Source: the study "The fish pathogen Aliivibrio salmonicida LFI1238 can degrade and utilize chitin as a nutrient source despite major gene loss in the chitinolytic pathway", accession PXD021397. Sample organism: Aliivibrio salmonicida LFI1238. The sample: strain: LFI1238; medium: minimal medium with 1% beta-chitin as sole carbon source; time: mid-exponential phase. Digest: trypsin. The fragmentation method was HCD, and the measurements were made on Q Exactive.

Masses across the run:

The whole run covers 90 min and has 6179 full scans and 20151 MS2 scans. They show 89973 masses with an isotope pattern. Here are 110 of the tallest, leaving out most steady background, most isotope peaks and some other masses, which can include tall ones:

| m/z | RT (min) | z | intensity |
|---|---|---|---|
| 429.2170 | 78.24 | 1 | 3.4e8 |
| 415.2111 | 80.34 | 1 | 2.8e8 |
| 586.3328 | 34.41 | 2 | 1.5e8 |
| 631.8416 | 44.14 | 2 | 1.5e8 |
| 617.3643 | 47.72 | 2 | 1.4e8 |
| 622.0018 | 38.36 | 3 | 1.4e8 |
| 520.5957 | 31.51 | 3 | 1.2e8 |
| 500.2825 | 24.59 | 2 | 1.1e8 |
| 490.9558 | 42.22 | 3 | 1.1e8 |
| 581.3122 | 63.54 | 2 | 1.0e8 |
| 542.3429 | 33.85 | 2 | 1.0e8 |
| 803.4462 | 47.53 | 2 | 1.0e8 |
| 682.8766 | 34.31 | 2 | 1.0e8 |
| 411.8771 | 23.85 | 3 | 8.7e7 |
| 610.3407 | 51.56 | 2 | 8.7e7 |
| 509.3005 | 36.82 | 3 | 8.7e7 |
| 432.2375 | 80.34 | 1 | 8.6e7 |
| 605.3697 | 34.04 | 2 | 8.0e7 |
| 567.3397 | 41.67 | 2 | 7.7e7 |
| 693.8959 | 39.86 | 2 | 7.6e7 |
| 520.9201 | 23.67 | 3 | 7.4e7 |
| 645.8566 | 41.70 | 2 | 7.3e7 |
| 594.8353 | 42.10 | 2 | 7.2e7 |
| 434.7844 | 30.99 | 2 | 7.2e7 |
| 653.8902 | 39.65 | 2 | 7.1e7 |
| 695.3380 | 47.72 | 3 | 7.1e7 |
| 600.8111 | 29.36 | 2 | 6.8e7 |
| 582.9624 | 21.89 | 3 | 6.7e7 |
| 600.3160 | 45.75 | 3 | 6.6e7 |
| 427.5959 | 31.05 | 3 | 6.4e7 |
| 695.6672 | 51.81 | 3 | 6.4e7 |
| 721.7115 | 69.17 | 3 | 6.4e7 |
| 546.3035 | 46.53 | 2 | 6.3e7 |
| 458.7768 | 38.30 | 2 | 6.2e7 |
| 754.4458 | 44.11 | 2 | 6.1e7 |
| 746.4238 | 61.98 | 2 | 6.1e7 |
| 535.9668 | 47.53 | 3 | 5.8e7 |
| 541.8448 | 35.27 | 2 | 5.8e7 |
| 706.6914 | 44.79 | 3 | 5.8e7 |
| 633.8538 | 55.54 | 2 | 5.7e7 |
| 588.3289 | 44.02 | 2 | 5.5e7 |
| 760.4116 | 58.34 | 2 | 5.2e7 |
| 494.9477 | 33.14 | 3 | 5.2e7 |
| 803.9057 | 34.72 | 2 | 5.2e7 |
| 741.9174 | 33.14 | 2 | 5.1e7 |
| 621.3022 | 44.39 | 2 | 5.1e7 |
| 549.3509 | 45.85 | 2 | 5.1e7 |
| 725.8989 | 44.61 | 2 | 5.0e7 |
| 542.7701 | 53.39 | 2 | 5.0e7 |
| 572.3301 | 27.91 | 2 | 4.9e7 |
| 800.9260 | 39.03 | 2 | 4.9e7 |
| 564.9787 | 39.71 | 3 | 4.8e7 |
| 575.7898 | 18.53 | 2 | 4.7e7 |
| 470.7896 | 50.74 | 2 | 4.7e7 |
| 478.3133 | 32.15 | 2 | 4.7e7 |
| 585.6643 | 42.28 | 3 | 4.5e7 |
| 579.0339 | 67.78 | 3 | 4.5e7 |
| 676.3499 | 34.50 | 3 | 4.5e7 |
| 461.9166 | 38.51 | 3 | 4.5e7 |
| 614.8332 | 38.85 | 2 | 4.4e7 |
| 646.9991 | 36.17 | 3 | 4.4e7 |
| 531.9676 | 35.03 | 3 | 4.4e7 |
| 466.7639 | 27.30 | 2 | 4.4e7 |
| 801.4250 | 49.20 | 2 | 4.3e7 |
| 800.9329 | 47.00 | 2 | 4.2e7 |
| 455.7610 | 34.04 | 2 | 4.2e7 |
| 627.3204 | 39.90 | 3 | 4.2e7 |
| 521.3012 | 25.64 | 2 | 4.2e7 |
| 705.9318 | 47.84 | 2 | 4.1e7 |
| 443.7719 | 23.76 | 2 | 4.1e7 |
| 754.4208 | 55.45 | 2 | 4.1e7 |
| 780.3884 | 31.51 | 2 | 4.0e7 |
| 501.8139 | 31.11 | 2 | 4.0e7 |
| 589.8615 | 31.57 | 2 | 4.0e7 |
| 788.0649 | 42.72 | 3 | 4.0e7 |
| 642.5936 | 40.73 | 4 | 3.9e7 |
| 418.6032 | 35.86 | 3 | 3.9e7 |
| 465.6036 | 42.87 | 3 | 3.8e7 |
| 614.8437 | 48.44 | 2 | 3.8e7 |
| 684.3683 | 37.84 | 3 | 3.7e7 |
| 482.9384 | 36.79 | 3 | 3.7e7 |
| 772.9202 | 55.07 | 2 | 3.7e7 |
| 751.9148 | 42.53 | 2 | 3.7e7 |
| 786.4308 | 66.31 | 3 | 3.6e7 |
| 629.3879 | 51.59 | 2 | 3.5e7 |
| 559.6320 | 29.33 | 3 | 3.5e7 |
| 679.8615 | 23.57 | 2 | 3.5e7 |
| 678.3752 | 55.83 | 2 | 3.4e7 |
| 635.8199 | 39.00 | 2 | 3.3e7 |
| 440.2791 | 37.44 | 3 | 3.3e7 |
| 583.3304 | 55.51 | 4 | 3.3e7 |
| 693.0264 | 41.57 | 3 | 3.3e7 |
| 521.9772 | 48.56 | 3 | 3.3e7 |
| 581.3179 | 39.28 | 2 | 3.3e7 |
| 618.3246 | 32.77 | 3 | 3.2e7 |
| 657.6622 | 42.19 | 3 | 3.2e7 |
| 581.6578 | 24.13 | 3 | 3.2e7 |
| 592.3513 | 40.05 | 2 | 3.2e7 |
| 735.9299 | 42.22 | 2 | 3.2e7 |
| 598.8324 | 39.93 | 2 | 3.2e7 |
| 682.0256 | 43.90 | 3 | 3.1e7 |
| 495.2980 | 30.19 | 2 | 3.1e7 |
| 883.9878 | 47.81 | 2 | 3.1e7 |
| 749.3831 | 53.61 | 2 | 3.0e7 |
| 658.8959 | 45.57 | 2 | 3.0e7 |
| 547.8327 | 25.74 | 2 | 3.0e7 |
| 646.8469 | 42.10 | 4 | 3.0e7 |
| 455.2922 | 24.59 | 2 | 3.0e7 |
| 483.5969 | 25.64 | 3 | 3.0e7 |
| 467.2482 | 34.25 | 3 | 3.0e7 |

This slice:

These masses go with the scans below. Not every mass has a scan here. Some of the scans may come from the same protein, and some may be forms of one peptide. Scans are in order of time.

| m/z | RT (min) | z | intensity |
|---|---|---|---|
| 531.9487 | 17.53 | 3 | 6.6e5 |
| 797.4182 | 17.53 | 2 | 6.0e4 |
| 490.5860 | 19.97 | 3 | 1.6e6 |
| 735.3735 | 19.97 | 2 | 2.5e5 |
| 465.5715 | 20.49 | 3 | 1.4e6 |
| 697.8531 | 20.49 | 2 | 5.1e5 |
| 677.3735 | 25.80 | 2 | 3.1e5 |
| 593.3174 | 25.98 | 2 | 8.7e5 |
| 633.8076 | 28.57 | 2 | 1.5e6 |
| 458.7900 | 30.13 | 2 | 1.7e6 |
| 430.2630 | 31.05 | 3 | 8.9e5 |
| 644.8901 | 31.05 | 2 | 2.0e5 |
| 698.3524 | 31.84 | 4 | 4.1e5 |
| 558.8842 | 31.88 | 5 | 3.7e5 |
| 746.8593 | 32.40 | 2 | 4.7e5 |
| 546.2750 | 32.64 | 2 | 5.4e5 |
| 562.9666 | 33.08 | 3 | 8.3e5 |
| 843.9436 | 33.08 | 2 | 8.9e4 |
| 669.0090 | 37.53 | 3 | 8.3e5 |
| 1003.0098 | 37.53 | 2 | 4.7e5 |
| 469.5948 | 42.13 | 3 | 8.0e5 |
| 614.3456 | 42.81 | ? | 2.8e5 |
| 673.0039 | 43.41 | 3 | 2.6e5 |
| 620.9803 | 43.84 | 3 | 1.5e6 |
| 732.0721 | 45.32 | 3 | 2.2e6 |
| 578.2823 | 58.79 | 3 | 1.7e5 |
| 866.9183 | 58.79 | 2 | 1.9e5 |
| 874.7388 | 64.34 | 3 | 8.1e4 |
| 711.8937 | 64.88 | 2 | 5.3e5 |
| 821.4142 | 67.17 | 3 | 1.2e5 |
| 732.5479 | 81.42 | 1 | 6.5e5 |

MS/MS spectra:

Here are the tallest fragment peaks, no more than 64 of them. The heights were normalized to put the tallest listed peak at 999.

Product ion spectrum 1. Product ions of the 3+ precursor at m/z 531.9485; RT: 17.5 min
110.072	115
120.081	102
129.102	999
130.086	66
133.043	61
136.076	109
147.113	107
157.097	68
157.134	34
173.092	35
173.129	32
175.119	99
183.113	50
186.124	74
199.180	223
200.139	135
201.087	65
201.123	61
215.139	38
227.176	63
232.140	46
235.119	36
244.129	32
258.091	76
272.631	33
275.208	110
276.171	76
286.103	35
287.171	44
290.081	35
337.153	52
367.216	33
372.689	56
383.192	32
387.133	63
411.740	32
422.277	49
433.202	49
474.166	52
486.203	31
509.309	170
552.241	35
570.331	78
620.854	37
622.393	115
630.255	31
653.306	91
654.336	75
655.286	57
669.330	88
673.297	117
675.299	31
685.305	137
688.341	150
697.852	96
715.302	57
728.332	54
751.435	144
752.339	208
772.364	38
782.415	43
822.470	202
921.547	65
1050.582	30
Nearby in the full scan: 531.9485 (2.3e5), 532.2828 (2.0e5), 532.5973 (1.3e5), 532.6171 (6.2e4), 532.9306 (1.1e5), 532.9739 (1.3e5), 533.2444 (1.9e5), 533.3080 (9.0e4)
Top hit: AKSPC(cam)EVAEISFKK
Conf.: secure
Runners-up: -
Interpreted peaks: y1 = 147.113; y2 = 275.208; y3 = 422.277; y4 = 509.309; y5 = 622.393; y6 = 751.435; y7 = 822.470; y7^2 = 411.740; y8 = 921.547; y9 = 1050.582; y11^2 = 654.336; y12^2 = 697.852; b2 = 200.139; b3 = 287.171; b5^2 = 272.631; b6 = 673.297; b6^2 = 337.153; b7 = 772.364; y1-H2O = 129.102; y1-NH3 = 130.086; y6-H2O^2 = 367.216; b2-NH3 = 183.113; b6-H2O = 655.286; PC(cam)E internal = 387.133; SPC(cam)E internal = 474.166; PC(cam)EV internal = 486.203; imm(F) = 120.081; imm(C(cam)) = 133.043

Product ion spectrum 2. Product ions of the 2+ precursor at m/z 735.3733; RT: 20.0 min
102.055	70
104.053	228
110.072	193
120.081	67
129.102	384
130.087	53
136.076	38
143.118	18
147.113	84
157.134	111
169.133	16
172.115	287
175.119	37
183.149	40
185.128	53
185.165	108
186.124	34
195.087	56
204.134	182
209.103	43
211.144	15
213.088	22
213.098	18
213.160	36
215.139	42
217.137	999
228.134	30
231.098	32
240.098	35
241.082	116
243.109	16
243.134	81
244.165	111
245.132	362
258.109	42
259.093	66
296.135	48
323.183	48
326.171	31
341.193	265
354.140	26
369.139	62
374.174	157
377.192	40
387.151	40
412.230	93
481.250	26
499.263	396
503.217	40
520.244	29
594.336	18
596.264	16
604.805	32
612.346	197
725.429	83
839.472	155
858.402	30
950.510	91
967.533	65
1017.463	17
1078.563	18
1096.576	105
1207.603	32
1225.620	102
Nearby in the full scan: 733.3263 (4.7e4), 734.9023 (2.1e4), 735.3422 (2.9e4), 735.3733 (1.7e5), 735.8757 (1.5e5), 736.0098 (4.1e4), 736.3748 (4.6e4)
Top hit: MLEEQNLISAHGK
Conf.: secure
Runners-up: -
Interpreted peaks: y1 = 147.113; y2 = 204.134; y3 = 341.193; y4 = 412.230; y5 = 499.263; y6 = 612.346; y7 = 725.429; y8 = 839.472; y9 = 967.533; y10 = 1096.576; y11 = 1225.620; b2 = 245.132; b3 = 374.174; b4 = 503.217; b7 = 858.402; y1-H2O = 129.102; y1-NH3 = 130.087; y2-H2O = 186.124; y3-H2O = 323.183; y5-H2O = 481.250; y6-H2O = 594.336; y9-NH3 = 950.510; y10-H2O = 1078.563; y11-H2O = 1207.603; y11-NH3^2 = 604.805; a2 = 217.137; HG internal = 195.087; AH internal = 209.103; LE-CO internal = 215.139; NL internal = 228.134; EE-CO internal = 231.098; EQ-H2O internal = 240.098; EE-H2O internal = 241.082; QN internal = 243.109; LE internal = 243.134; EQ internal = 258.109; EE internal = 259.093; SAH internal = 296.135; EEQ-H2O internal = 369.139; EEQ internal = 387.151; imm(E) = 102.055; imm(M) = 104.053; imm(H) = 110.072

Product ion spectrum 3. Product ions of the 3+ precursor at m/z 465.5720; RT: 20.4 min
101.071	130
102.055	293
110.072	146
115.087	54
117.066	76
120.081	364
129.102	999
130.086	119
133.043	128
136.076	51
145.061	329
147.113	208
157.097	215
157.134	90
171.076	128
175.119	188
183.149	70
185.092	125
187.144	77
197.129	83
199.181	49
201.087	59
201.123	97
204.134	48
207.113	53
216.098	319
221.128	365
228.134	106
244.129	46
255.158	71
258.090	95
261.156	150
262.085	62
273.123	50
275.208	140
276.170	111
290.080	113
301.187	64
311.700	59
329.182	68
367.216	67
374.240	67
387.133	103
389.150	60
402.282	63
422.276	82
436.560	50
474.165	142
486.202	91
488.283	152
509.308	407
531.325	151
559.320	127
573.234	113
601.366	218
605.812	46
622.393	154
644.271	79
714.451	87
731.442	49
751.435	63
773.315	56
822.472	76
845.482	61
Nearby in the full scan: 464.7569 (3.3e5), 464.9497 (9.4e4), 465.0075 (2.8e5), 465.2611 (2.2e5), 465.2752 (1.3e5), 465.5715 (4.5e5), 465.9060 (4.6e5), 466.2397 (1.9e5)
Against scan 1, the neutral mass is about 199.13 Da lighter. Shared peaks include that scan's y1, y2, y3, y4, y5, y6 and y7. Moved by the same mass: that scan's b6 to 474.165 (b4 here), b7 to 573.234 (b5 here).
Top hit: SPC(cam)EVAEISFKK
Conf.: secure
Runners-up: -
Interpreted peaks: y1 = 147.113; y2 = 275.208; y3 = 422.276; y4 = 509.308; y4^2 = 255.158; y5 = 622.393; y5^2 = 311.700; y6 = 751.435; y7 = 822.472; y10^2 = 605.812; y11^3 = 436.560; b2 = 185.092; b4 = 474.165; b5 = 573.234; b6 = 644.271; b7 = 773.315; y1-H2O = 129.102; y1-NH3 = 130.086; y6-H2O^2 = 367.216; a2 = 157.097; PC(cam)E internal = 387.133; C(cam)EV internal = 389.150; PC(cam)EV internal = 486.202; imm(E) = 102.055; imm(F) = 120.081; imm(C(cam)) = 133.043

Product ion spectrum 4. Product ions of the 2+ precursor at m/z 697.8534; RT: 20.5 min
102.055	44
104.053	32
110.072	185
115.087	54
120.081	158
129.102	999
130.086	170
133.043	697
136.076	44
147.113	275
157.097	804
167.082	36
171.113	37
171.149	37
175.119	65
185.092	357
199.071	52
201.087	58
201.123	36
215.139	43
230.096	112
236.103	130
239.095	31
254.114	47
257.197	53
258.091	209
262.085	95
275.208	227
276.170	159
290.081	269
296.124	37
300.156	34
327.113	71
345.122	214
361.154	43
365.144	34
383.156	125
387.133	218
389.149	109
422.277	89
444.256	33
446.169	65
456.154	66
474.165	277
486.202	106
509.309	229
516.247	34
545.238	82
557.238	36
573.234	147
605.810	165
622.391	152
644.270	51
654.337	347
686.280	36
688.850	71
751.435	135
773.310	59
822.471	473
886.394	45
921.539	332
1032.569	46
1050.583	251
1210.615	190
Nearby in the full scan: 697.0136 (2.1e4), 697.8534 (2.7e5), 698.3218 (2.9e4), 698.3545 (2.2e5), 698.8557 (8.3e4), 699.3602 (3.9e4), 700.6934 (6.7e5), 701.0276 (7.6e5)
The same neutral mass as scan 3, in a different charge state and at about the same time. The peaks in common include scan 3's y1, y2, y3, y4, y5, y6, y7 and y10^2.
Top hit: SPC(cam)EVAEISFKK
Conf.: secure
Runners-up: -
Interpreted peaks: y1 = 147.113; y2 = 275.208; y3 = 422.277; y4 = 509.309; y5 = 622.391; y6 = 751.435; y7 = 822.471; y8 = 921.539; y9 = 1050.583; y10 = 1210.615; y10^2 = 605.810; y11^2 = 654.337; b2 = 185.092; b3 = 345.122; b4 = 474.165; b5 = 573.234; b6 = 644.270; b7 = 773.310; b8 = 886.394; y1-H2O = 129.102; y1-NH3 = 130.086; y2-H2O = 257.197; y9-H2O = 1032.569; b2-H2O = 167.082; b3-H2O = 327.113; b4-H2O = 456.154; a2 = 157.097; a4 = 446.169; a5 = 545.238; precursor-H2O^2 = 688.850; VA internal = 171.113; AE internal = 201.087; IS internal = 201.123; PC(cam)-CO internal = 230.096; PC(cam) internal = 258.091; C(cam)E-CO internal = 262.085; FK internal = 276.170; C(cam)E internal = 290.081; EVA internal = 300.156; PC(cam)E internal = 387.133; C(cam)EV internal = 389.149; PC(cam)EV internal = 486.202; PC(cam)EVA internal = 557.238; PC(cam)EVAE internal = 686.280; imm(E) = 102.055; imm(F) = 120.081; imm(C(cam)) = 133.043

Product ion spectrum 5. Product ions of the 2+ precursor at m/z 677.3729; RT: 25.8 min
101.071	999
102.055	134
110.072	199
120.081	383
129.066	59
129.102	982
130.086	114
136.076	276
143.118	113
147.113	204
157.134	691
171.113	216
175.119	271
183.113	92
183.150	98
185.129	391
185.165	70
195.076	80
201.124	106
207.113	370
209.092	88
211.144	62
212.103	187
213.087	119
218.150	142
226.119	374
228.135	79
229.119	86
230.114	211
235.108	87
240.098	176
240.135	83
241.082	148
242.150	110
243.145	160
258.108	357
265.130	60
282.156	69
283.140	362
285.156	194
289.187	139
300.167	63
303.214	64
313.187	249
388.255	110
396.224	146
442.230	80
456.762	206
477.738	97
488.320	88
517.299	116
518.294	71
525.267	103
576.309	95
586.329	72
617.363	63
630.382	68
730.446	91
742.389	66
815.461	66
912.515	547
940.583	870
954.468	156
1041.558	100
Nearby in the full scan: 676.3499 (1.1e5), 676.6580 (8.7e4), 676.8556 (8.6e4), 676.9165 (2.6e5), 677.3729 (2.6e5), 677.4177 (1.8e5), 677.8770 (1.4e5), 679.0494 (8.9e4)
Top hit: ALQEPNALEVAAK
Conf.: secure
Runners-up: -
Interpreted peaks: y1 = 147.113; y2 = 218.150; y3 = 289.187; y4 = 388.255; y5 = 517.299; y6 = 630.382; y8 = 815.461; y9 = 912.515; y9^2 = 456.762; y10 = 1041.558; b2 = 185.129; b3 = 313.187; b4 = 442.230; y1-H2O = 129.102; y1-NH3 = 130.086; y2-NH3 = 201.124; y11-H2O^2 = 576.309; a2 = 157.134; VAA internal = 242.150; PNA internal = 283.140; PNAL internal = 396.224; PNALE internal = 525.267; imm(Q) = 101.071; imm(E) = 102.055
Likely also present: IGNKPILETVIR (2+, m/z 676.92): b2 = 171.113; y1 = 175.119; b3 = 285.156; y4 = 488.320; y5 = 617.363; y6 = 730.446; y8 = 940.583

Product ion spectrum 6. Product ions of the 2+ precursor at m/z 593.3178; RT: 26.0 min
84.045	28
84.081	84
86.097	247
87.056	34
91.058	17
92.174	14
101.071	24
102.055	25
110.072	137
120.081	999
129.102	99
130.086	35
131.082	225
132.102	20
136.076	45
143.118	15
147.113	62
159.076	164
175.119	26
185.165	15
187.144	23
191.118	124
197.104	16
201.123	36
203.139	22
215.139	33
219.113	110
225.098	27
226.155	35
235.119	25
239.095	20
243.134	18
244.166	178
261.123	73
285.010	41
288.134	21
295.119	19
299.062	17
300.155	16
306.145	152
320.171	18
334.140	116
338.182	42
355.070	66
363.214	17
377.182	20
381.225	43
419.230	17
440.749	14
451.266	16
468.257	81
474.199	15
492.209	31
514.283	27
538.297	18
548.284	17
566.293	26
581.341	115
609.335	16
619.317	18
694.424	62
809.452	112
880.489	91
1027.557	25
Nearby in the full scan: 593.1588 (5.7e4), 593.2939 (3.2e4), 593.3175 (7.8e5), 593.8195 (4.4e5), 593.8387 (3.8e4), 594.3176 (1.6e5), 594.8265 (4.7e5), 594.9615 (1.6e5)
Top hit: SAFADILSHPK
Conf.: secure
Runners-up: -
Interpreted peaks: y1 = 147.113; y2 = 244.166; y3 = 381.225; y4 = 468.257; y5 = 581.341; y6 = 694.424; y7 = 809.452; y8 = 880.489; y8^2 = 440.749; y9 = 1027.557; y9^2 = 514.283; b2 = 159.076; b3 = 306.145; b4 = 377.182; b5 = 492.209; y1-H2O = 129.102; y1-NH3 = 130.086; y2-H2O = 226.155; y3-H2O = 363.214; b3-H2O = 288.134; b5-H2O = 474.199; a2 = 131.082; AF-CO internal = 191.118; SH-CO internal = 197.104; LS internal = 201.123; AF internal = 219.113; SH internal = 225.098; HP internal = 235.119; ADI internal = 300.155; LSH-H2O internal = 320.171; FAD internal = 334.140; LSH internal = 338.182; ILSH internal = 451.266; imm(K-NH3) = 84.081; imm(L/I) = 86.097; imm(H) = 110.072; imm(F) = 120.081

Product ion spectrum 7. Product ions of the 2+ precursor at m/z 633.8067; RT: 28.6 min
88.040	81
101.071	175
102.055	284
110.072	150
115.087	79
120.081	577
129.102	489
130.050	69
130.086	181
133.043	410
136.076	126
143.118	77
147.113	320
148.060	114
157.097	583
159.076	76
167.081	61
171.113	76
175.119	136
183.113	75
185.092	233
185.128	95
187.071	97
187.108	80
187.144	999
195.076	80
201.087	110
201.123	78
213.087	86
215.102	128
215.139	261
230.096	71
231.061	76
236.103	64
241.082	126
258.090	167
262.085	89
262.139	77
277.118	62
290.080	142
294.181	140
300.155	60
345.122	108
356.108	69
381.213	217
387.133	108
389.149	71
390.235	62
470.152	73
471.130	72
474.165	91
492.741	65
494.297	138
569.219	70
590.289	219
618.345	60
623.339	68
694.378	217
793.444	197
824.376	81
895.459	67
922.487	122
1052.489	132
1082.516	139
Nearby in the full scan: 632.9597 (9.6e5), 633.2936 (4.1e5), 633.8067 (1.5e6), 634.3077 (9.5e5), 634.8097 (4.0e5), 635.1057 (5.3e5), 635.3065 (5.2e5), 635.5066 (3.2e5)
Against scan 4, the neutral mass is about 128.09 Da lighter. The peaks in common include scan 4's b2, b3, b4 and y1. Shifted by that mass: that scan's y3 to 294.181 (y2 here), y4 to 381.213 (y3 here), y5 to 494.297 (y4 here), y6 to 623.339 (y5 here), y7 to 694.378 (y6 here).
Top hit: SPC(cam)EVAEISFK
Conf.: secure
Runners-up: -
Interpreted peaks: y1 = 147.113; y2 = 294.181; y3 = 381.213; y4 = 494.297; y5 = 623.339; y6 = 694.378; y7 = 793.444; y8 = 922.487; y9 = 1082.516; y10^2 = 590.289; b2 = 185.092; b3 = 345.122; b4 = 474.165; y1-H2O = 129.102; y1-NH3 = 130.086; b2-H2O = 167.081; a2 = 157.097; EVA internal = 300.155; PC(cam)E internal = 387.133; C(cam)EV internal = 389.149; imm(E) = 102.055; imm(F) = 120.081; imm(C(cam)) = 133.043

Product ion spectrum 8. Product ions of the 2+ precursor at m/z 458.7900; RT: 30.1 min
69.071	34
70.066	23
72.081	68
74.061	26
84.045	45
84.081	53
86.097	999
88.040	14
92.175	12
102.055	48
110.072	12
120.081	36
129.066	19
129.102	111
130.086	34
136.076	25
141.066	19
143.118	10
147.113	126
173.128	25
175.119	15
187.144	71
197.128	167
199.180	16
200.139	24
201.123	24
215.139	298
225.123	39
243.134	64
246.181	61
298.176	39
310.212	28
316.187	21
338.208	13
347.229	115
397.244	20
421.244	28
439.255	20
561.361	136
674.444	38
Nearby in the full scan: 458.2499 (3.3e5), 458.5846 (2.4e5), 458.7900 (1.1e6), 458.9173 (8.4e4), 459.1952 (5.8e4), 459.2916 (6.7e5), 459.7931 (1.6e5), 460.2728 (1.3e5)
Top hit: ELITITVK
Conf.: secure
Runners-up: -
Interpreted peaks: y1 = 147.113; y2 = 246.181; y3 = 347.229; y5 = 561.361; y6 = 674.444; b2 = 243.134; y1-H2O = 129.102; y1-NH3 = 130.086; b2-H2O = 225.123; b3-H2O = 338.208; b4-H2O = 439.255; a1 = 102.055; a2 = 215.139; TV-CO internal = 173.128; TV internal = 201.123; TIT-H2O internal = 298.176; TIT internal = 316.187; imm(V) = 72.081; imm(T) = 74.061; imm(E-H2O) = 84.045; imm(K-NH3) = 84.081; imm(L/I) = 86.097

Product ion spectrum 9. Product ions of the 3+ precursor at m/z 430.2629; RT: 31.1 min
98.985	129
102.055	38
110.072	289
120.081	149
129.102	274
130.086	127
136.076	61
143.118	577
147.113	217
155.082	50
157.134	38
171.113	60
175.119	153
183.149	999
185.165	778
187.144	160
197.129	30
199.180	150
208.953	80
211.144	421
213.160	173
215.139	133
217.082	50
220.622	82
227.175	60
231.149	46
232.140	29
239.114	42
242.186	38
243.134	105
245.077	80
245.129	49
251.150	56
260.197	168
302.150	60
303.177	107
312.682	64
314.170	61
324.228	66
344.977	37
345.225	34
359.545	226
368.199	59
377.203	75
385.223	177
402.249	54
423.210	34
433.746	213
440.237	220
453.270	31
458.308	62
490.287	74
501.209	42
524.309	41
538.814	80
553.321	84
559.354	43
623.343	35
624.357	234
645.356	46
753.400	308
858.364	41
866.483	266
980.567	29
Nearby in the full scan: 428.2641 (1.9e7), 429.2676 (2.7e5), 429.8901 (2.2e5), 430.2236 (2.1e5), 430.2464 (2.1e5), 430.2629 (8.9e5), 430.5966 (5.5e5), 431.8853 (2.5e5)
Top hit: VIPIIEAIHQR
Conf.: secure
Runners-up: -
Interpreted peaks: y1 = 175.119; y2 = 303.177; y3 = 440.237; y3^2 = 220.622; y4 = 553.321; y5 = 624.357; y5^2 = 312.682; y6 = 753.400; y6^2 = 377.203; y7 = 866.483; y7^2 = 433.746; y8^2 = 490.287; y9^2 = 538.814; y9^3 = 359.545; b2 = 213.160; y3-NH3 = 423.210; y6-H2O^2 = 368.199; a2 = 185.165; IEA internal = 314.170; IPI internal = 324.228; PIIE internal = 453.270; PIIEA internal = 524.309; imm(E) = 102.055; imm(H) = 110.072

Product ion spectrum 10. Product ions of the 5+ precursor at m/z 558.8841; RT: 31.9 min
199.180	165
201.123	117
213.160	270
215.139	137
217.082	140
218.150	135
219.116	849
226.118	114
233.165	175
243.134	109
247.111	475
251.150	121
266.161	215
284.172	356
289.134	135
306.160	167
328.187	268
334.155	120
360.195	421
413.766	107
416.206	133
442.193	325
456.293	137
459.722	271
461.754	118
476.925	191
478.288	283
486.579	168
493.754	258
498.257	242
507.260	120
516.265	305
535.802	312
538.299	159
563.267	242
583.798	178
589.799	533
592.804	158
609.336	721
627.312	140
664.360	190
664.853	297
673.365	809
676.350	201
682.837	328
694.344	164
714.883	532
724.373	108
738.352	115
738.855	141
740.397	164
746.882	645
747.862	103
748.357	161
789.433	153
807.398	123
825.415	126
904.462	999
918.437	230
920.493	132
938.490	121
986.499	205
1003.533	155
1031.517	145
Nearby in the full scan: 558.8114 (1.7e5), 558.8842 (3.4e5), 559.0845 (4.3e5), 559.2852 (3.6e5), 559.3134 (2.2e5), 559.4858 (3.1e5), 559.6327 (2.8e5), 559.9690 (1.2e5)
Top hit: M(ox)VLGKPQTDPTLEWFLSHC(cam)HIHK
Conf.: secure
Runners-up: -
Interpreted peaks: y2 = 284.172; y5 = 694.344; y6^2 = 416.206; y7 = 918.437; y7^2 = 459.722; y8 = 1031.517; y8^2 = 516.265; y9^2 = 589.799; y10^2 = 682.837; b2 = 247.111; b3 = 360.195; b9 = 986.499; b9^2 = 493.754; b11^2 = 592.804; y2-H2O = 266.161; y8-H2O^2 = 507.260; y11-H2O^2 = 738.352; b11-H2O^2 = 583.798; a2 = 219.116; PQTD internal = 442.193; PTLEW internal = 627.312; y11-H2O^2 iso1 = 738.855

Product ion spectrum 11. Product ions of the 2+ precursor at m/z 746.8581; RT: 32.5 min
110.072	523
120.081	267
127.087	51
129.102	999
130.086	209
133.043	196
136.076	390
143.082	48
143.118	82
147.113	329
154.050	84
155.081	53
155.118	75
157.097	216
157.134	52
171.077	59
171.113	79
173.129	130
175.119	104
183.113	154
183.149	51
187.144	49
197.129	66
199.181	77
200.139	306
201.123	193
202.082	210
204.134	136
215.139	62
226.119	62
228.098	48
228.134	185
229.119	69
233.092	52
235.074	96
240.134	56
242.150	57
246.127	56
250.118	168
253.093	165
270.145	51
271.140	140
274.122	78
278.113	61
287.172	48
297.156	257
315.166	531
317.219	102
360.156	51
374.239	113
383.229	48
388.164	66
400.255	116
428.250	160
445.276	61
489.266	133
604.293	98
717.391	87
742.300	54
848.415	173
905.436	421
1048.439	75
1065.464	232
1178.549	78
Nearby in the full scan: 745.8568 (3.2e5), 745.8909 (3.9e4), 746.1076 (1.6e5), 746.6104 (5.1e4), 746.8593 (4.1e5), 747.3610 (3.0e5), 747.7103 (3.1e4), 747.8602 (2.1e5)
Top hit: LSNLC(cam)GPFDDNIK
Conf.: secure
Runners-up: -
Interpreted peaks: y1 = 147.113; y3 = 374.239; y4 = 489.266; y5 = 604.293; y7 = 848.415; y8 = 905.436; y9 = 1065.464; y10 = 1178.549; b2 = 201.123; b3 = 315.166; b4 = 428.250; y1-H2O = 129.102; y1-NH3 = 130.086; y9-NH3 = 1048.439; b2-H2O = 183.113; b3-H2O = 297.156; a2 = 173.129; a3 = 287.172; a4 = 400.255; PFD internal = 360.156; NLC(cam) internal = 388.164; imm(F) = 120.081; imm(C(cam)) = 133.043

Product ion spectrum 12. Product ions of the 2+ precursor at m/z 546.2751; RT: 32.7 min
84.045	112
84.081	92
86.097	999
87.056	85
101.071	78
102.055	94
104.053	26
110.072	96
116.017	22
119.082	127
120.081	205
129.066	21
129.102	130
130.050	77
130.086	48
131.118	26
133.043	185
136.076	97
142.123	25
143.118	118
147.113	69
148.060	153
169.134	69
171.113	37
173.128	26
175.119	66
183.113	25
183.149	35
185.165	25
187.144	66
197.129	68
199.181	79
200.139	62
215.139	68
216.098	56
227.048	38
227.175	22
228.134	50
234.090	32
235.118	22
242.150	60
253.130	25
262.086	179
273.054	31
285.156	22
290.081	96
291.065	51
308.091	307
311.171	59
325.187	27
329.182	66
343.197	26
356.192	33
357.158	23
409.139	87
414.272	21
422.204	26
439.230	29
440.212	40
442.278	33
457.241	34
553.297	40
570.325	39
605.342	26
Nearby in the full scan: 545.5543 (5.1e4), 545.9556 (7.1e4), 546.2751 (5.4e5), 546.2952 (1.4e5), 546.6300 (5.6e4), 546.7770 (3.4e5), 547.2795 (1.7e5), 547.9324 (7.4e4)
Top hit: ITNIGAITC(cam)E
Conf.: secure
Runners-up: -
Interpreted peaks: y1 = 148.060; y2 = 308.091; y3 = 409.139; b2 = 215.139; b3 = 329.182; b6 = 570.325; y1-H2O = 130.050; y2-H2O = 290.081; b2-H2O = 197.129; b3-H2O = 311.171; b6-NH3 = 553.297; a2 = 187.144; GA-CO internal = 101.071; GA internal = 129.066; IG-CO internal = 143.118; IG internal = 171.113; NI-CO internal = 200.139; TN internal = 216.098; NI internal = 228.134; TC(cam)-CO internal = 234.090; IGA internal = 242.150; TC(cam) internal = 262.086; NIG internal = 285.156; GAIT internal = 343.197; NIGA internal = 356.192; imm(E-H2O) = 84.045; imm(L/I) = 86.097; imm(N) = 87.056; imm(E) = 102.055; imm(C(cam)) = 133.043

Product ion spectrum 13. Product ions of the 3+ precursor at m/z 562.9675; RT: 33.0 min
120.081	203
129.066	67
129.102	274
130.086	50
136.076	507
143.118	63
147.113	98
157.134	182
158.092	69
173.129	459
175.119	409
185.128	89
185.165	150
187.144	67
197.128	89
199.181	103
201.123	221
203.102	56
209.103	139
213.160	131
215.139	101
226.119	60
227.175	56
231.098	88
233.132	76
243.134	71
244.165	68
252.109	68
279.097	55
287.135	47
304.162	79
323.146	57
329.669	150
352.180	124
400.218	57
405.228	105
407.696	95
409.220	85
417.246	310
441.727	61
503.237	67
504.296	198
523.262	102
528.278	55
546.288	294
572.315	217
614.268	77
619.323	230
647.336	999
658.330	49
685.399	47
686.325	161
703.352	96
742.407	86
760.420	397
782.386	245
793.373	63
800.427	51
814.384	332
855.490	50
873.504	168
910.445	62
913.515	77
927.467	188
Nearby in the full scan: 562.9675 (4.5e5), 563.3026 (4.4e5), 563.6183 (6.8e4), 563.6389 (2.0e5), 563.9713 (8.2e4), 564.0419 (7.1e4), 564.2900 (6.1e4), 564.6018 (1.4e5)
Top hit: SLAHNYQLLTELER
Conf.: secure
Runners-up: -
Interpreted peaks: y1 = 175.119; y2 = 304.162; y3 = 417.246; y4 = 546.288; y5 = 647.336; y6 = 760.420; y7 = 873.504; y13^2 = 800.427; b2 = 201.123; b4 = 409.220; b5 = 523.262; b6 = 686.325; b7 = 814.384; b7^2 = 407.696; b8 = 927.467; y1-NH3 = 158.092; y2-NH3 = 287.135; y3-NH3 = 400.218; y4-H2O = 528.278; y6-H2O = 742.407; y7-H2O = 855.490; b8-NH3 = 910.445; a2 = 173.129; a3 = 244.165; a6 = 658.330; LA-CO internal = 157.134; LA internal = 185.128; LT-CO internal = 187.144; LT-H2O internal = 197.128; LL-CO internal = 199.181; TE-CO internal = 203.102; AH internal = 209.103; LT internal = 215.139; LL internal = 227.175; TE internal = 231.098; EL internal = 243.134; HN internal = 252.109; AHN internal = 323.146; imm(Y) = 136.076

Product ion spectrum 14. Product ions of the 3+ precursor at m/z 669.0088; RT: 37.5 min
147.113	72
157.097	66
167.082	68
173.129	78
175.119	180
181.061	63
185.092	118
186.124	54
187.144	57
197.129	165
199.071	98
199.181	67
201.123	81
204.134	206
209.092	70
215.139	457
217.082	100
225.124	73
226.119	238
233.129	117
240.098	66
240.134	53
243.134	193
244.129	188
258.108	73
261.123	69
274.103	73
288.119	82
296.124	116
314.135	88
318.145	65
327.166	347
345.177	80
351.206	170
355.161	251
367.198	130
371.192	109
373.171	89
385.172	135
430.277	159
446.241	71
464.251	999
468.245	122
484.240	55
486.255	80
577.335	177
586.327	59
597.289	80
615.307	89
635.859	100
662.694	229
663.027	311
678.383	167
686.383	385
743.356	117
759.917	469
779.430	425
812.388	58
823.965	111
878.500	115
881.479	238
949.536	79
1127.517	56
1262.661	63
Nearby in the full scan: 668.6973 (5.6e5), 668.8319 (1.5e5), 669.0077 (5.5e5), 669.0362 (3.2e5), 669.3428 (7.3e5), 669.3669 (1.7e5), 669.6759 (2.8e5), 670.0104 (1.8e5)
Top hit: ESGVLEQPSEAVTTLPYGK
Conf.: secure
Runners-up: -
Interpreted peaks: y1 = 147.113; y2 = 204.134; y3 = 367.198; y4 = 464.251; y5 = 577.335; y6 = 678.383; y7 = 779.430; y8 = 878.500; y9 = 949.536; y12 = 1262.661; b2 = 217.082; b3 = 274.103; b4 = 373.171; b5 = 486.255; b7 = 743.356; b11 = 1127.517; y2-H2O = 186.124; y4-H2O = 446.241; b2-H2O = 199.071; b4-H2O = 355.161; b5-H2O = 468.245; b6-H2O = 597.289; a4 = 345.177; SGV-H2O internal = 226.119; SGV internal = 244.129; SEA internal = 288.119; PSE-H2O internal = 296.124; PSE internal = 314.135; PYG internal = 318.145; LEQ internal = 371.192; PSEA internal = 385.172; PSEAV internal = 484.240

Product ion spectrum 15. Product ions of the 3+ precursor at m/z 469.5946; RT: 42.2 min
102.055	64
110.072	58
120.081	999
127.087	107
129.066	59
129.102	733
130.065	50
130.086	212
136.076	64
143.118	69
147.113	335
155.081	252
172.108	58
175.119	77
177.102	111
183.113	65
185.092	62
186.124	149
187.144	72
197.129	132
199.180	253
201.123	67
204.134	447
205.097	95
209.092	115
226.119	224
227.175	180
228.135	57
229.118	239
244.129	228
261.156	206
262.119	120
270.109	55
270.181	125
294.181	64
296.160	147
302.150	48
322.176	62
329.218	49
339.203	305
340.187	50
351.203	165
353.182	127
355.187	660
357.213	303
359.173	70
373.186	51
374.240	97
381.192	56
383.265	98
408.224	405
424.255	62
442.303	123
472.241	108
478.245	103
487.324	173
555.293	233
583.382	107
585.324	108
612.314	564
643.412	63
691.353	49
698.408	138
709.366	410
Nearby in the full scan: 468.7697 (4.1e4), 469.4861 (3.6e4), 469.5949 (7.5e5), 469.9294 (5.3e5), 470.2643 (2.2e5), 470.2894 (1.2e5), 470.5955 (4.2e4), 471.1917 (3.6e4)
Top hit: DKLILDPGFGFGK
Conf.: secure
Runners-up: -
Interpreted peaks: y1 = 147.113; y2 = 204.134; y3 = 351.203; y4 = 408.224; y5 = 555.293; y6 = 612.314; y7 = 709.366; y7^2 = 355.187; b2 = 244.129; b3 = 357.213; b5 = 583.382; b6 = 698.408; y1-H2O = 129.102; y1-NH3 = 130.086; y2-H2O = 186.124; b2-H2O = 226.119; b3-H2O = 339.203; b3-NH3 = 340.187; a3 = 329.218; PG-CO internal = 127.087; PG internal = 155.081; GF-CO internal = 177.102; LI-CO internal = 199.180; LD-CO internal = 201.123; GF internal = 205.097; LI internal = 227.175; LD internal = 229.118; GFG internal = 262.119; DPG internal = 270.109; PGF internal = 302.150; PGFG internal = 359.173; imm(F) = 120.081

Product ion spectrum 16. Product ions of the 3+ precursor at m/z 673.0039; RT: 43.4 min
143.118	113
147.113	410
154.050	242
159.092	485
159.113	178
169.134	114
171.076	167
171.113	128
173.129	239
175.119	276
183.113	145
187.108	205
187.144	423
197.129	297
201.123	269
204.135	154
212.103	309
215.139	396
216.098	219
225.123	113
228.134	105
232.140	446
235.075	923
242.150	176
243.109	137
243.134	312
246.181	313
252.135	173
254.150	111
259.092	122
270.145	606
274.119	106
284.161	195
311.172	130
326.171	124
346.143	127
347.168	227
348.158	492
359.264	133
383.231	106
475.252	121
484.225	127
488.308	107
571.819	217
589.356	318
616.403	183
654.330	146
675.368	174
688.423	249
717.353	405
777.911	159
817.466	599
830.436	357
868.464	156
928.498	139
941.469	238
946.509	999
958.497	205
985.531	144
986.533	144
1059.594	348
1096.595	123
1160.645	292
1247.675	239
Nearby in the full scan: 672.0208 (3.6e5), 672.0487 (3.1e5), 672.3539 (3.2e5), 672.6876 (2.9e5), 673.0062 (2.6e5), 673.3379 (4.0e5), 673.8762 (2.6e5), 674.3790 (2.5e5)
Top hit: TNQSIESWLQLNQNDVK
Conf.: probable
Runners-up: -
Interpreted peaks: y1 = 147.113; y2 = 246.181; y4 = 475.252; y6 = 717.353; y7 = 830.436; y8 = 958.497; b2 = 216.098; y8-NH3 = 941.469; imm(W) = 159.092

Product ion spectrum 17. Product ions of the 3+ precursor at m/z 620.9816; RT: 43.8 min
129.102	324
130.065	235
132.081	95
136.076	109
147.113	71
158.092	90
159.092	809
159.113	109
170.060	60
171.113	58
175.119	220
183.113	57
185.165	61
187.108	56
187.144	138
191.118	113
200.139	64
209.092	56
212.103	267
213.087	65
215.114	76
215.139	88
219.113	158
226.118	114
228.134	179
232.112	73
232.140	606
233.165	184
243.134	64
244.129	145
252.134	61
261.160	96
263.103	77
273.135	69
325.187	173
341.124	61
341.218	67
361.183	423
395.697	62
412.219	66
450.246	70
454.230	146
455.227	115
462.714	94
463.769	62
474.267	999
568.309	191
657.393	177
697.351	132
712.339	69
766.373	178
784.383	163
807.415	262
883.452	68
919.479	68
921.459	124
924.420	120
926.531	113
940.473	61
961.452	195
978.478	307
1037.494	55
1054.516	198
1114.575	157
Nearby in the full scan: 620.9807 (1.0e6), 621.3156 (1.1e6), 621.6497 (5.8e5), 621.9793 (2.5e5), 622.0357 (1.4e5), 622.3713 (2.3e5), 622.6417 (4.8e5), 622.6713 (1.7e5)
Top hit: KDPNLESVGNWFLEGR
Conf.: secure
Runners-up: -
Interpreted peaks: y1 = 175.119; y2 = 232.140; y3 = 361.183; y4 = 474.267; y6 = 807.415; y7 = 921.459; y8 = 978.478; b2 = 244.129; b4 = 455.227; b5 = 568.309; b6 = 697.351; b7 = 784.383; b8 = 883.452; b9 = 940.473; b10 = 1054.516; y1-NH3 = 158.092; y2-NH3 = 215.114; y6-NH3^2 = 395.697; y8-NH3 = 961.452; b2-H2O = 226.118; b4-H2O^2 = 219.113; b7-H2O = 766.373; b10-NH3 = 1037.494; SV-CO internal = 159.113; SV internal = 187.108; NL-CO internal = 200.139; PN internal = 212.103; DP internal = 213.087; LE-CO internal = 215.139; NL internal = 228.134; FL-CO internal = 233.165; LE internal = 243.134; FL internal = 261.160; PNL internal = 325.187; PNLE internal = 454.230; imm(W) = 159.092

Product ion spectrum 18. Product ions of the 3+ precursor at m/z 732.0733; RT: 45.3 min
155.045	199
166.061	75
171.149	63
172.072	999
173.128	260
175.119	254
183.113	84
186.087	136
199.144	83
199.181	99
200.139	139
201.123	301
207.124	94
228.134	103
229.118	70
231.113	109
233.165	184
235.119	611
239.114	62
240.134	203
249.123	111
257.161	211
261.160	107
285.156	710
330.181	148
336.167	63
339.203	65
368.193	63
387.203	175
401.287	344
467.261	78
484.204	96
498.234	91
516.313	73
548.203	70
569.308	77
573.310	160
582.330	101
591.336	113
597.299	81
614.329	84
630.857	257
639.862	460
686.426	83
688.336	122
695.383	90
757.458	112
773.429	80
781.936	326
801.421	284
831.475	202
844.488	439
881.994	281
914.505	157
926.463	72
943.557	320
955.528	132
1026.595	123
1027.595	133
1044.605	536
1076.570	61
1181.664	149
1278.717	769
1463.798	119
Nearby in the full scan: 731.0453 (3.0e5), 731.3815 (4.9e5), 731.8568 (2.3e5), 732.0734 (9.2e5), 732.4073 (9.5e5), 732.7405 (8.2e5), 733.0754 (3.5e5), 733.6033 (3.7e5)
Top hit: GNLFTVVGQPHTVSAAVDILR
Conf.: secure
Runners-up: -
Interpreted peaks: y1 = 175.119; y3 = 401.287; y4 = 516.313; y6 = 686.426; y7 = 757.458; y8 = 844.488; y9 = 943.557; y10 = 1044.605; y11 = 1181.664; y11^2 = 591.336; y12 = 1278.717; y12^2 = 639.862; y14 = 1463.798; y15^2 = 781.936; y16^2 = 831.475; y17^2 = 881.994; y18^2 = 955.528; b2 = 172.072; b3 = 285.156; y10-H2O = 1026.595; y11-H2O^2 = 582.330; y12-H2O^2 = 630.857; y13-NH3^2 = 695.383; y15-NH3^2 = 773.429; b2-NH3 = 155.045; b6-H2O = 614.329; a3 = 257.161; VV-CO internal = 171.149; TV-CO internal = 173.128; TV-H2O internal = 183.113; GQ internal = 186.087; VV internal = 199.144; NL-CO internal = 200.139; TV internal = 201.123; PH-CO internal = 207.124; NL internal = 228.134; DI internal = 229.118; FT-H2O internal = 231.113; LF-CO internal = 233.165; PH internal = 235.119; HT internal = 239.114; FT internal = 249.123; LF internal = 261.160; PHT internal = 336.167; y10-H2O iso1 = 1027.595

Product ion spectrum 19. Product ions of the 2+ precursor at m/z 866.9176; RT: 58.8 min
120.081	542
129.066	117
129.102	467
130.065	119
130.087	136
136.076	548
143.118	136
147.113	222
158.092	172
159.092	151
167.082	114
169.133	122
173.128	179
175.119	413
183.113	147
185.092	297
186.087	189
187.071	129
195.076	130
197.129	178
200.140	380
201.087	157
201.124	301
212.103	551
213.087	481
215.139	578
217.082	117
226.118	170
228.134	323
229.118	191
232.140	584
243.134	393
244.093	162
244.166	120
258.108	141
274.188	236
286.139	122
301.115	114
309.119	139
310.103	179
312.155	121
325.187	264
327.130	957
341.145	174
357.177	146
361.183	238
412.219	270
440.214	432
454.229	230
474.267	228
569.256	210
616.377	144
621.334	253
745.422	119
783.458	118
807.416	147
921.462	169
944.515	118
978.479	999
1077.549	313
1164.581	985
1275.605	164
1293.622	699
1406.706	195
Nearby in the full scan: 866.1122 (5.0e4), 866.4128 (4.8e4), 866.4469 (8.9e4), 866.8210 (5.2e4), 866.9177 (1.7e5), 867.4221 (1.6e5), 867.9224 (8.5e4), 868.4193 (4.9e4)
Against scan 17, this peptide measures about 128.10 Da lighter. Shared peaks include scan 17's y1, y2, y3, y4, y6, y7 and y8. Shifted by that mass: scan 17's b4 to 327.130 (b3 here), b5 to 440.214 (b4 here), b6 to 569.256 (b5 here).
Top hit: DPNLESVGNWFLEGR
Conf.: secure
Runners-up: -
Interpreted peaks: y1 = 175.119; y2 = 232.140; y3 = 361.183; y4 = 474.267; y5 = 621.334; y6 = 807.416; y7 = 921.462; y8 = 978.479; y9 = 1077.549; y10 = 1164.581; y11 = 1293.622; y12 = 1406.706; b2 = 213.087; b3 = 327.130; b4 = 440.214; b5 = 569.256; y1-NH3 = 158.092; y11-H2O = 1275.605; b2-H2O = 195.076; b3-H2O = 309.119; b3-NH3 = 310.103; a2 = 185.092; a4 = 412.219; EG internal = 187.071; NL-CO internal = 200.140; PN internal = 212.103; LE-CO internal = 215.139; ES internal = 217.082; NL internal = 228.134; LE internal = 243.134; PNL internal = 325.187; NLE internal = 357.177; PNLE internal = 454.229; imm(F) = 120.081; imm(W) = 159.092

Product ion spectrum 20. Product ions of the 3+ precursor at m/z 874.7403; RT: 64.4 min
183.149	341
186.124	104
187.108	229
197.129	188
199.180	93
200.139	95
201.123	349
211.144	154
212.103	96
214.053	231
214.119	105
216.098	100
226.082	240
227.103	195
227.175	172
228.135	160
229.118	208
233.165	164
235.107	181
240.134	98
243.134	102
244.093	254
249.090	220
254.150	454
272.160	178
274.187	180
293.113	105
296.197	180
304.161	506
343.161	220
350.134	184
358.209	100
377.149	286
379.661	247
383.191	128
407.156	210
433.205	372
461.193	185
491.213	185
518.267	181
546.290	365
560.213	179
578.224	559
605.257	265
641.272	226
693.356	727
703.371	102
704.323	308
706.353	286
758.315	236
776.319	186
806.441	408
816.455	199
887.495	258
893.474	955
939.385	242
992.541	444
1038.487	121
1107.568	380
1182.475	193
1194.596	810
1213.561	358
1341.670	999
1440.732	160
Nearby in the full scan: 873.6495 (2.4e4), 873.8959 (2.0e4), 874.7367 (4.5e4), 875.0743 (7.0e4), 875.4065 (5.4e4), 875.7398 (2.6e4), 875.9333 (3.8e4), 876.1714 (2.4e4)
Top hit: TM(ox)QSNPTYENVFSDVSLFLEER
Conf.: secure
Runners-up: -
Interpreted peaks: y2 = 304.161; y3 = 433.205; y4 = 546.290; y5 = 693.356; y6 = 806.441; y7 = 893.474; y8 = 992.541; y9 = 1107.568; y10 = 1194.596; y11 = 1341.670; y12 = 1440.732; b2 = 249.090; b3 = 377.149; b5 = 578.224; b7 = 776.319; b8 = 939.385; b10 = 1182.475; b5-H2O = 560.213; b7-H2O = 758.315; NV-CO internal = 186.124; VS internal = 187.108; SL internal = 201.123; NP internal = 212.103; NV internal = 214.119; QS internal = 216.098; EN-H2O internal = 226.082; FS internal = 235.107; LE internal = 243.134; EN internal = 244.093; YE internal = 293.113; ENV internal = 343.161; FSD internal = 350.134; YEN internal = 407.156; PTYE internal = 491.213; PTYEN internal = 605.257; PTYENV internal = 704.323

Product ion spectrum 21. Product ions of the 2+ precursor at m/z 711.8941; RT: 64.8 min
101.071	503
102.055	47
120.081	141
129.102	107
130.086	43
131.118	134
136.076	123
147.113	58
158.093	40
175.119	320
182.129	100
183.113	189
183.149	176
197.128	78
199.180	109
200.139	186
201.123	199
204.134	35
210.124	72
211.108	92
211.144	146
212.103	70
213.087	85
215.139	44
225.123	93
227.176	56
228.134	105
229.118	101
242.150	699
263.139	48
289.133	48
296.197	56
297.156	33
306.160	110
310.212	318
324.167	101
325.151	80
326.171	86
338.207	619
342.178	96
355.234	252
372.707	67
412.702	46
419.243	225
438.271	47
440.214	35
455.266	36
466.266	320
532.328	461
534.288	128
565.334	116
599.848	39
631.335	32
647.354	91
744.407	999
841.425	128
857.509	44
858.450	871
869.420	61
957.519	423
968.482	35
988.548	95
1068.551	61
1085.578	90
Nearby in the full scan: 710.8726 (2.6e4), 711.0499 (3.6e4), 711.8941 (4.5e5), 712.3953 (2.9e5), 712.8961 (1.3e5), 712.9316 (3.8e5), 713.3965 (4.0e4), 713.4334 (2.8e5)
Top hit: (pyro)-QLIQVNPDILMR
Conf.: secure
Runners-up: -
Interpreted peaks: y1 = 175.119; y2 = 306.160; y3 = 419.243; y4 = 532.328; y5 = 647.354; y6 = 744.407; y6^2 = 372.707; y7 = 858.450; y8 = 957.519; y9 = 1085.578; b2 = 225.123; b3 = 338.207; b4 = 466.266; b5 = 565.334; y1-NH3 = 158.093; y2-NH3 = 289.133; y7-NH3 = 841.425; y9-NH3 = 1068.551; y9-H2O^2 = 534.288; a2 = 197.128; a3 = 310.212; a4 = 438.271; LI-CO internal = 199.180; QV-CO internal = 200.139; DI-CO internal = 201.123; NP internal = 212.103; PD internal = 213.087; LI internal = 227.176; QV internal = 228.134; DI internal = 229.118; IQ internal = 242.150; PDI internal = 326.171; QVN internal = 342.178; LIQ internal = 355.234; NPDI internal = 440.214; imm(Q) = 101.071

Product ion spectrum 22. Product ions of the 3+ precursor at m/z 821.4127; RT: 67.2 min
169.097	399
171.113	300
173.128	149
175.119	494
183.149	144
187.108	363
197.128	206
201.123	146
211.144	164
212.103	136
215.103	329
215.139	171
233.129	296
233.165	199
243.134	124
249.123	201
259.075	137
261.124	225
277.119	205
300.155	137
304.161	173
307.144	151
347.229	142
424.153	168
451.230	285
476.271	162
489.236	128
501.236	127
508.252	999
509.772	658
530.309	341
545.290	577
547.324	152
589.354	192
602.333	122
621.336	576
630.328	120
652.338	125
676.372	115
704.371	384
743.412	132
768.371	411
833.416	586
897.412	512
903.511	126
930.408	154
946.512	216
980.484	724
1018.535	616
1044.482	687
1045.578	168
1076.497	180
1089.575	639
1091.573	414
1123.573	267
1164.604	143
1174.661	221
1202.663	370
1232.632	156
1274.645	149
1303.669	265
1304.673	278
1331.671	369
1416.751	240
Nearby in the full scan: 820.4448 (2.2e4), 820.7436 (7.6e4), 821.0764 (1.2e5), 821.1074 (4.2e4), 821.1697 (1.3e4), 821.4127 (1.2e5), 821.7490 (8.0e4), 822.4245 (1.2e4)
Top hit: VDPYLRPLYDALFEM(ox)LGFER picked at isotope +2
Conf.: secure
Runners-up: -
Interpreted peaks: y1 = 175.119; y2 = 304.161; y3 = 451.230; y4 = 508.252; y5 = 621.336; y6 = 768.371; y7 = 897.412; y8 = 1044.482; y18^2 = 1123.573; b2 = 215.103; b10 = 1232.632; b11 = 1303.669; b11^2 = 652.338; b12 = 1416.751; y6-CH4SO = 704.371; y7-CH4SO = 833.416; y8-CH4SO = 980.484; y10-CH4SO = 1164.604; y18-CH4SO^2 = 1091.573; a2 = 187.108; DAL internal = 300.155; FEM(ox) internal = 424.153; DPYL internal = 489.236; PYLR internal = 530.309; b11 iso1 = 1304.673

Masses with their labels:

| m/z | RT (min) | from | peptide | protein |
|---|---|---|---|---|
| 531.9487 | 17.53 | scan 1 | AKSPC(cam)EVAEISFKK | crp |
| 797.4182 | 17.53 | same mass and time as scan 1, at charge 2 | AKSPC(cam)EVAEISFKK | crp |
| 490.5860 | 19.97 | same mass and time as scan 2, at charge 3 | MLEEQNLISAHGK | crp |
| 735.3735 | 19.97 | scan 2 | MLEEQNLISAHGK | crp |
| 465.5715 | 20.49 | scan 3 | SPC(cam)EVAEISFKK | crp |
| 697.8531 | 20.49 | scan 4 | SPC(cam)EVAEISFKK | crp |
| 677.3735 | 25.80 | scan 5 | ALQEPNALEVAAK | folP |
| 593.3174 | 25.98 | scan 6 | SAFADILSHPK | Exported protein (B6EHQ7) |
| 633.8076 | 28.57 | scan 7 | SPC(cam)EVAEISFK | crp |
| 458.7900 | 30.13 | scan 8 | ELITITVK | Exported protein (B6EHQ7) |
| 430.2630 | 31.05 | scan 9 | VIPIIEAIHQR | folP |
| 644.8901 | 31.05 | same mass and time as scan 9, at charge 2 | VIPIIEAIHQR | folP |
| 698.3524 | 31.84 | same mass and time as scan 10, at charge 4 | M(ox)VLGKPQTDPTLEWFLSHC(cam)HIHK | crp |
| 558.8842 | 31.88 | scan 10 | M(ox)VLGKPQTDPTLEWFLSHC(cam)HIHK | crp |
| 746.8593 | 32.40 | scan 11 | LSNLC(cam)GPFDDNIK | PhoH-like protein (B6EIN7) |
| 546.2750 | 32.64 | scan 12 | ITNIGAITC(cam)E | Exported protein (B6EHQ7) |
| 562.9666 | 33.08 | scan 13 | SLAHNYQLLTELER | folP |
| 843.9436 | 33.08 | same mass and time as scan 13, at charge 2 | SLAHNYQLLTELER | folP |
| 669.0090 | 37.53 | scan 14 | ESGVLEQPSEAVTTLPYGK | PhoH-like protein (B6EIN7) |
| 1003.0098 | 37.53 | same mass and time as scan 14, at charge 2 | ESGVLEQPSEAVTTLPYGK | PhoH-like protein (B6EIN7) |
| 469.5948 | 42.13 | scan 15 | DKLILDPGFGFGK | folP |
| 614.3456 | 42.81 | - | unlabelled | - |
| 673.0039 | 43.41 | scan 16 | TNQSIESWLQLNQNDVK | Exported protein (B6EHQ7) |
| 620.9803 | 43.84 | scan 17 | KDPNLESVGNWFLEGR | Exported protein (B6EHQ7) |
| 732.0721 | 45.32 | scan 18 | GNLFTVVGQPHTVSAAVDILR | PhoH-like protein (B6EIN7) |
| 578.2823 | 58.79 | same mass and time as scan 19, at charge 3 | DPNLESVGNWFLEGR | Exported protein (B6EHQ7) |
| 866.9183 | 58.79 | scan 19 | DPNLESVGNWFLEGR | Exported protein (B6EHQ7) |
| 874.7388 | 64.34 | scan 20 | TM(ox)QSNPTYENVFSDVSLFLEER | folP |
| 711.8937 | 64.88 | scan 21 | (pyro)-QLIQVNPDILMR | crp |
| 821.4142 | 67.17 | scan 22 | VDPYLRPLYDALFEM(ox)LGFER picked at isotope +2 | PhoH-like protein (B6EIN7) |
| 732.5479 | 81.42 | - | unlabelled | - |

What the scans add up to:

- Scans 1, 2, 3, 4, 7, 10 and 21: 6 peptides of Cyclic AMP receptor protein (crp, B6EML7). These scans cover residues 1-23, 89-102, 105-116 and 190-202 of its 210 residues.
- Scans 5, 9, 13, 15 and 20: 5 peptides of Dihydropteroate synthase (folP, B6END7). These scans cover residues 78-88, 119-131, 147-168 and 180-206 of its 277 residues.
- Scans 6, 8, 12, 16, 17 and 19: 6 peptides of Exported protein (VSAL_I2033, B6EHQ7). These scans cover residues 42-65, 89-105, 138-148 and 161-170 of its 170 residues.
- Scans 11, 14, 18 and 22: 4 peptides of PhoH-like protein (VSAL_I0995, B6EIN7). These scans cover residues 20-32, 46-66, 93-111 and 196-215 of its 356 residues.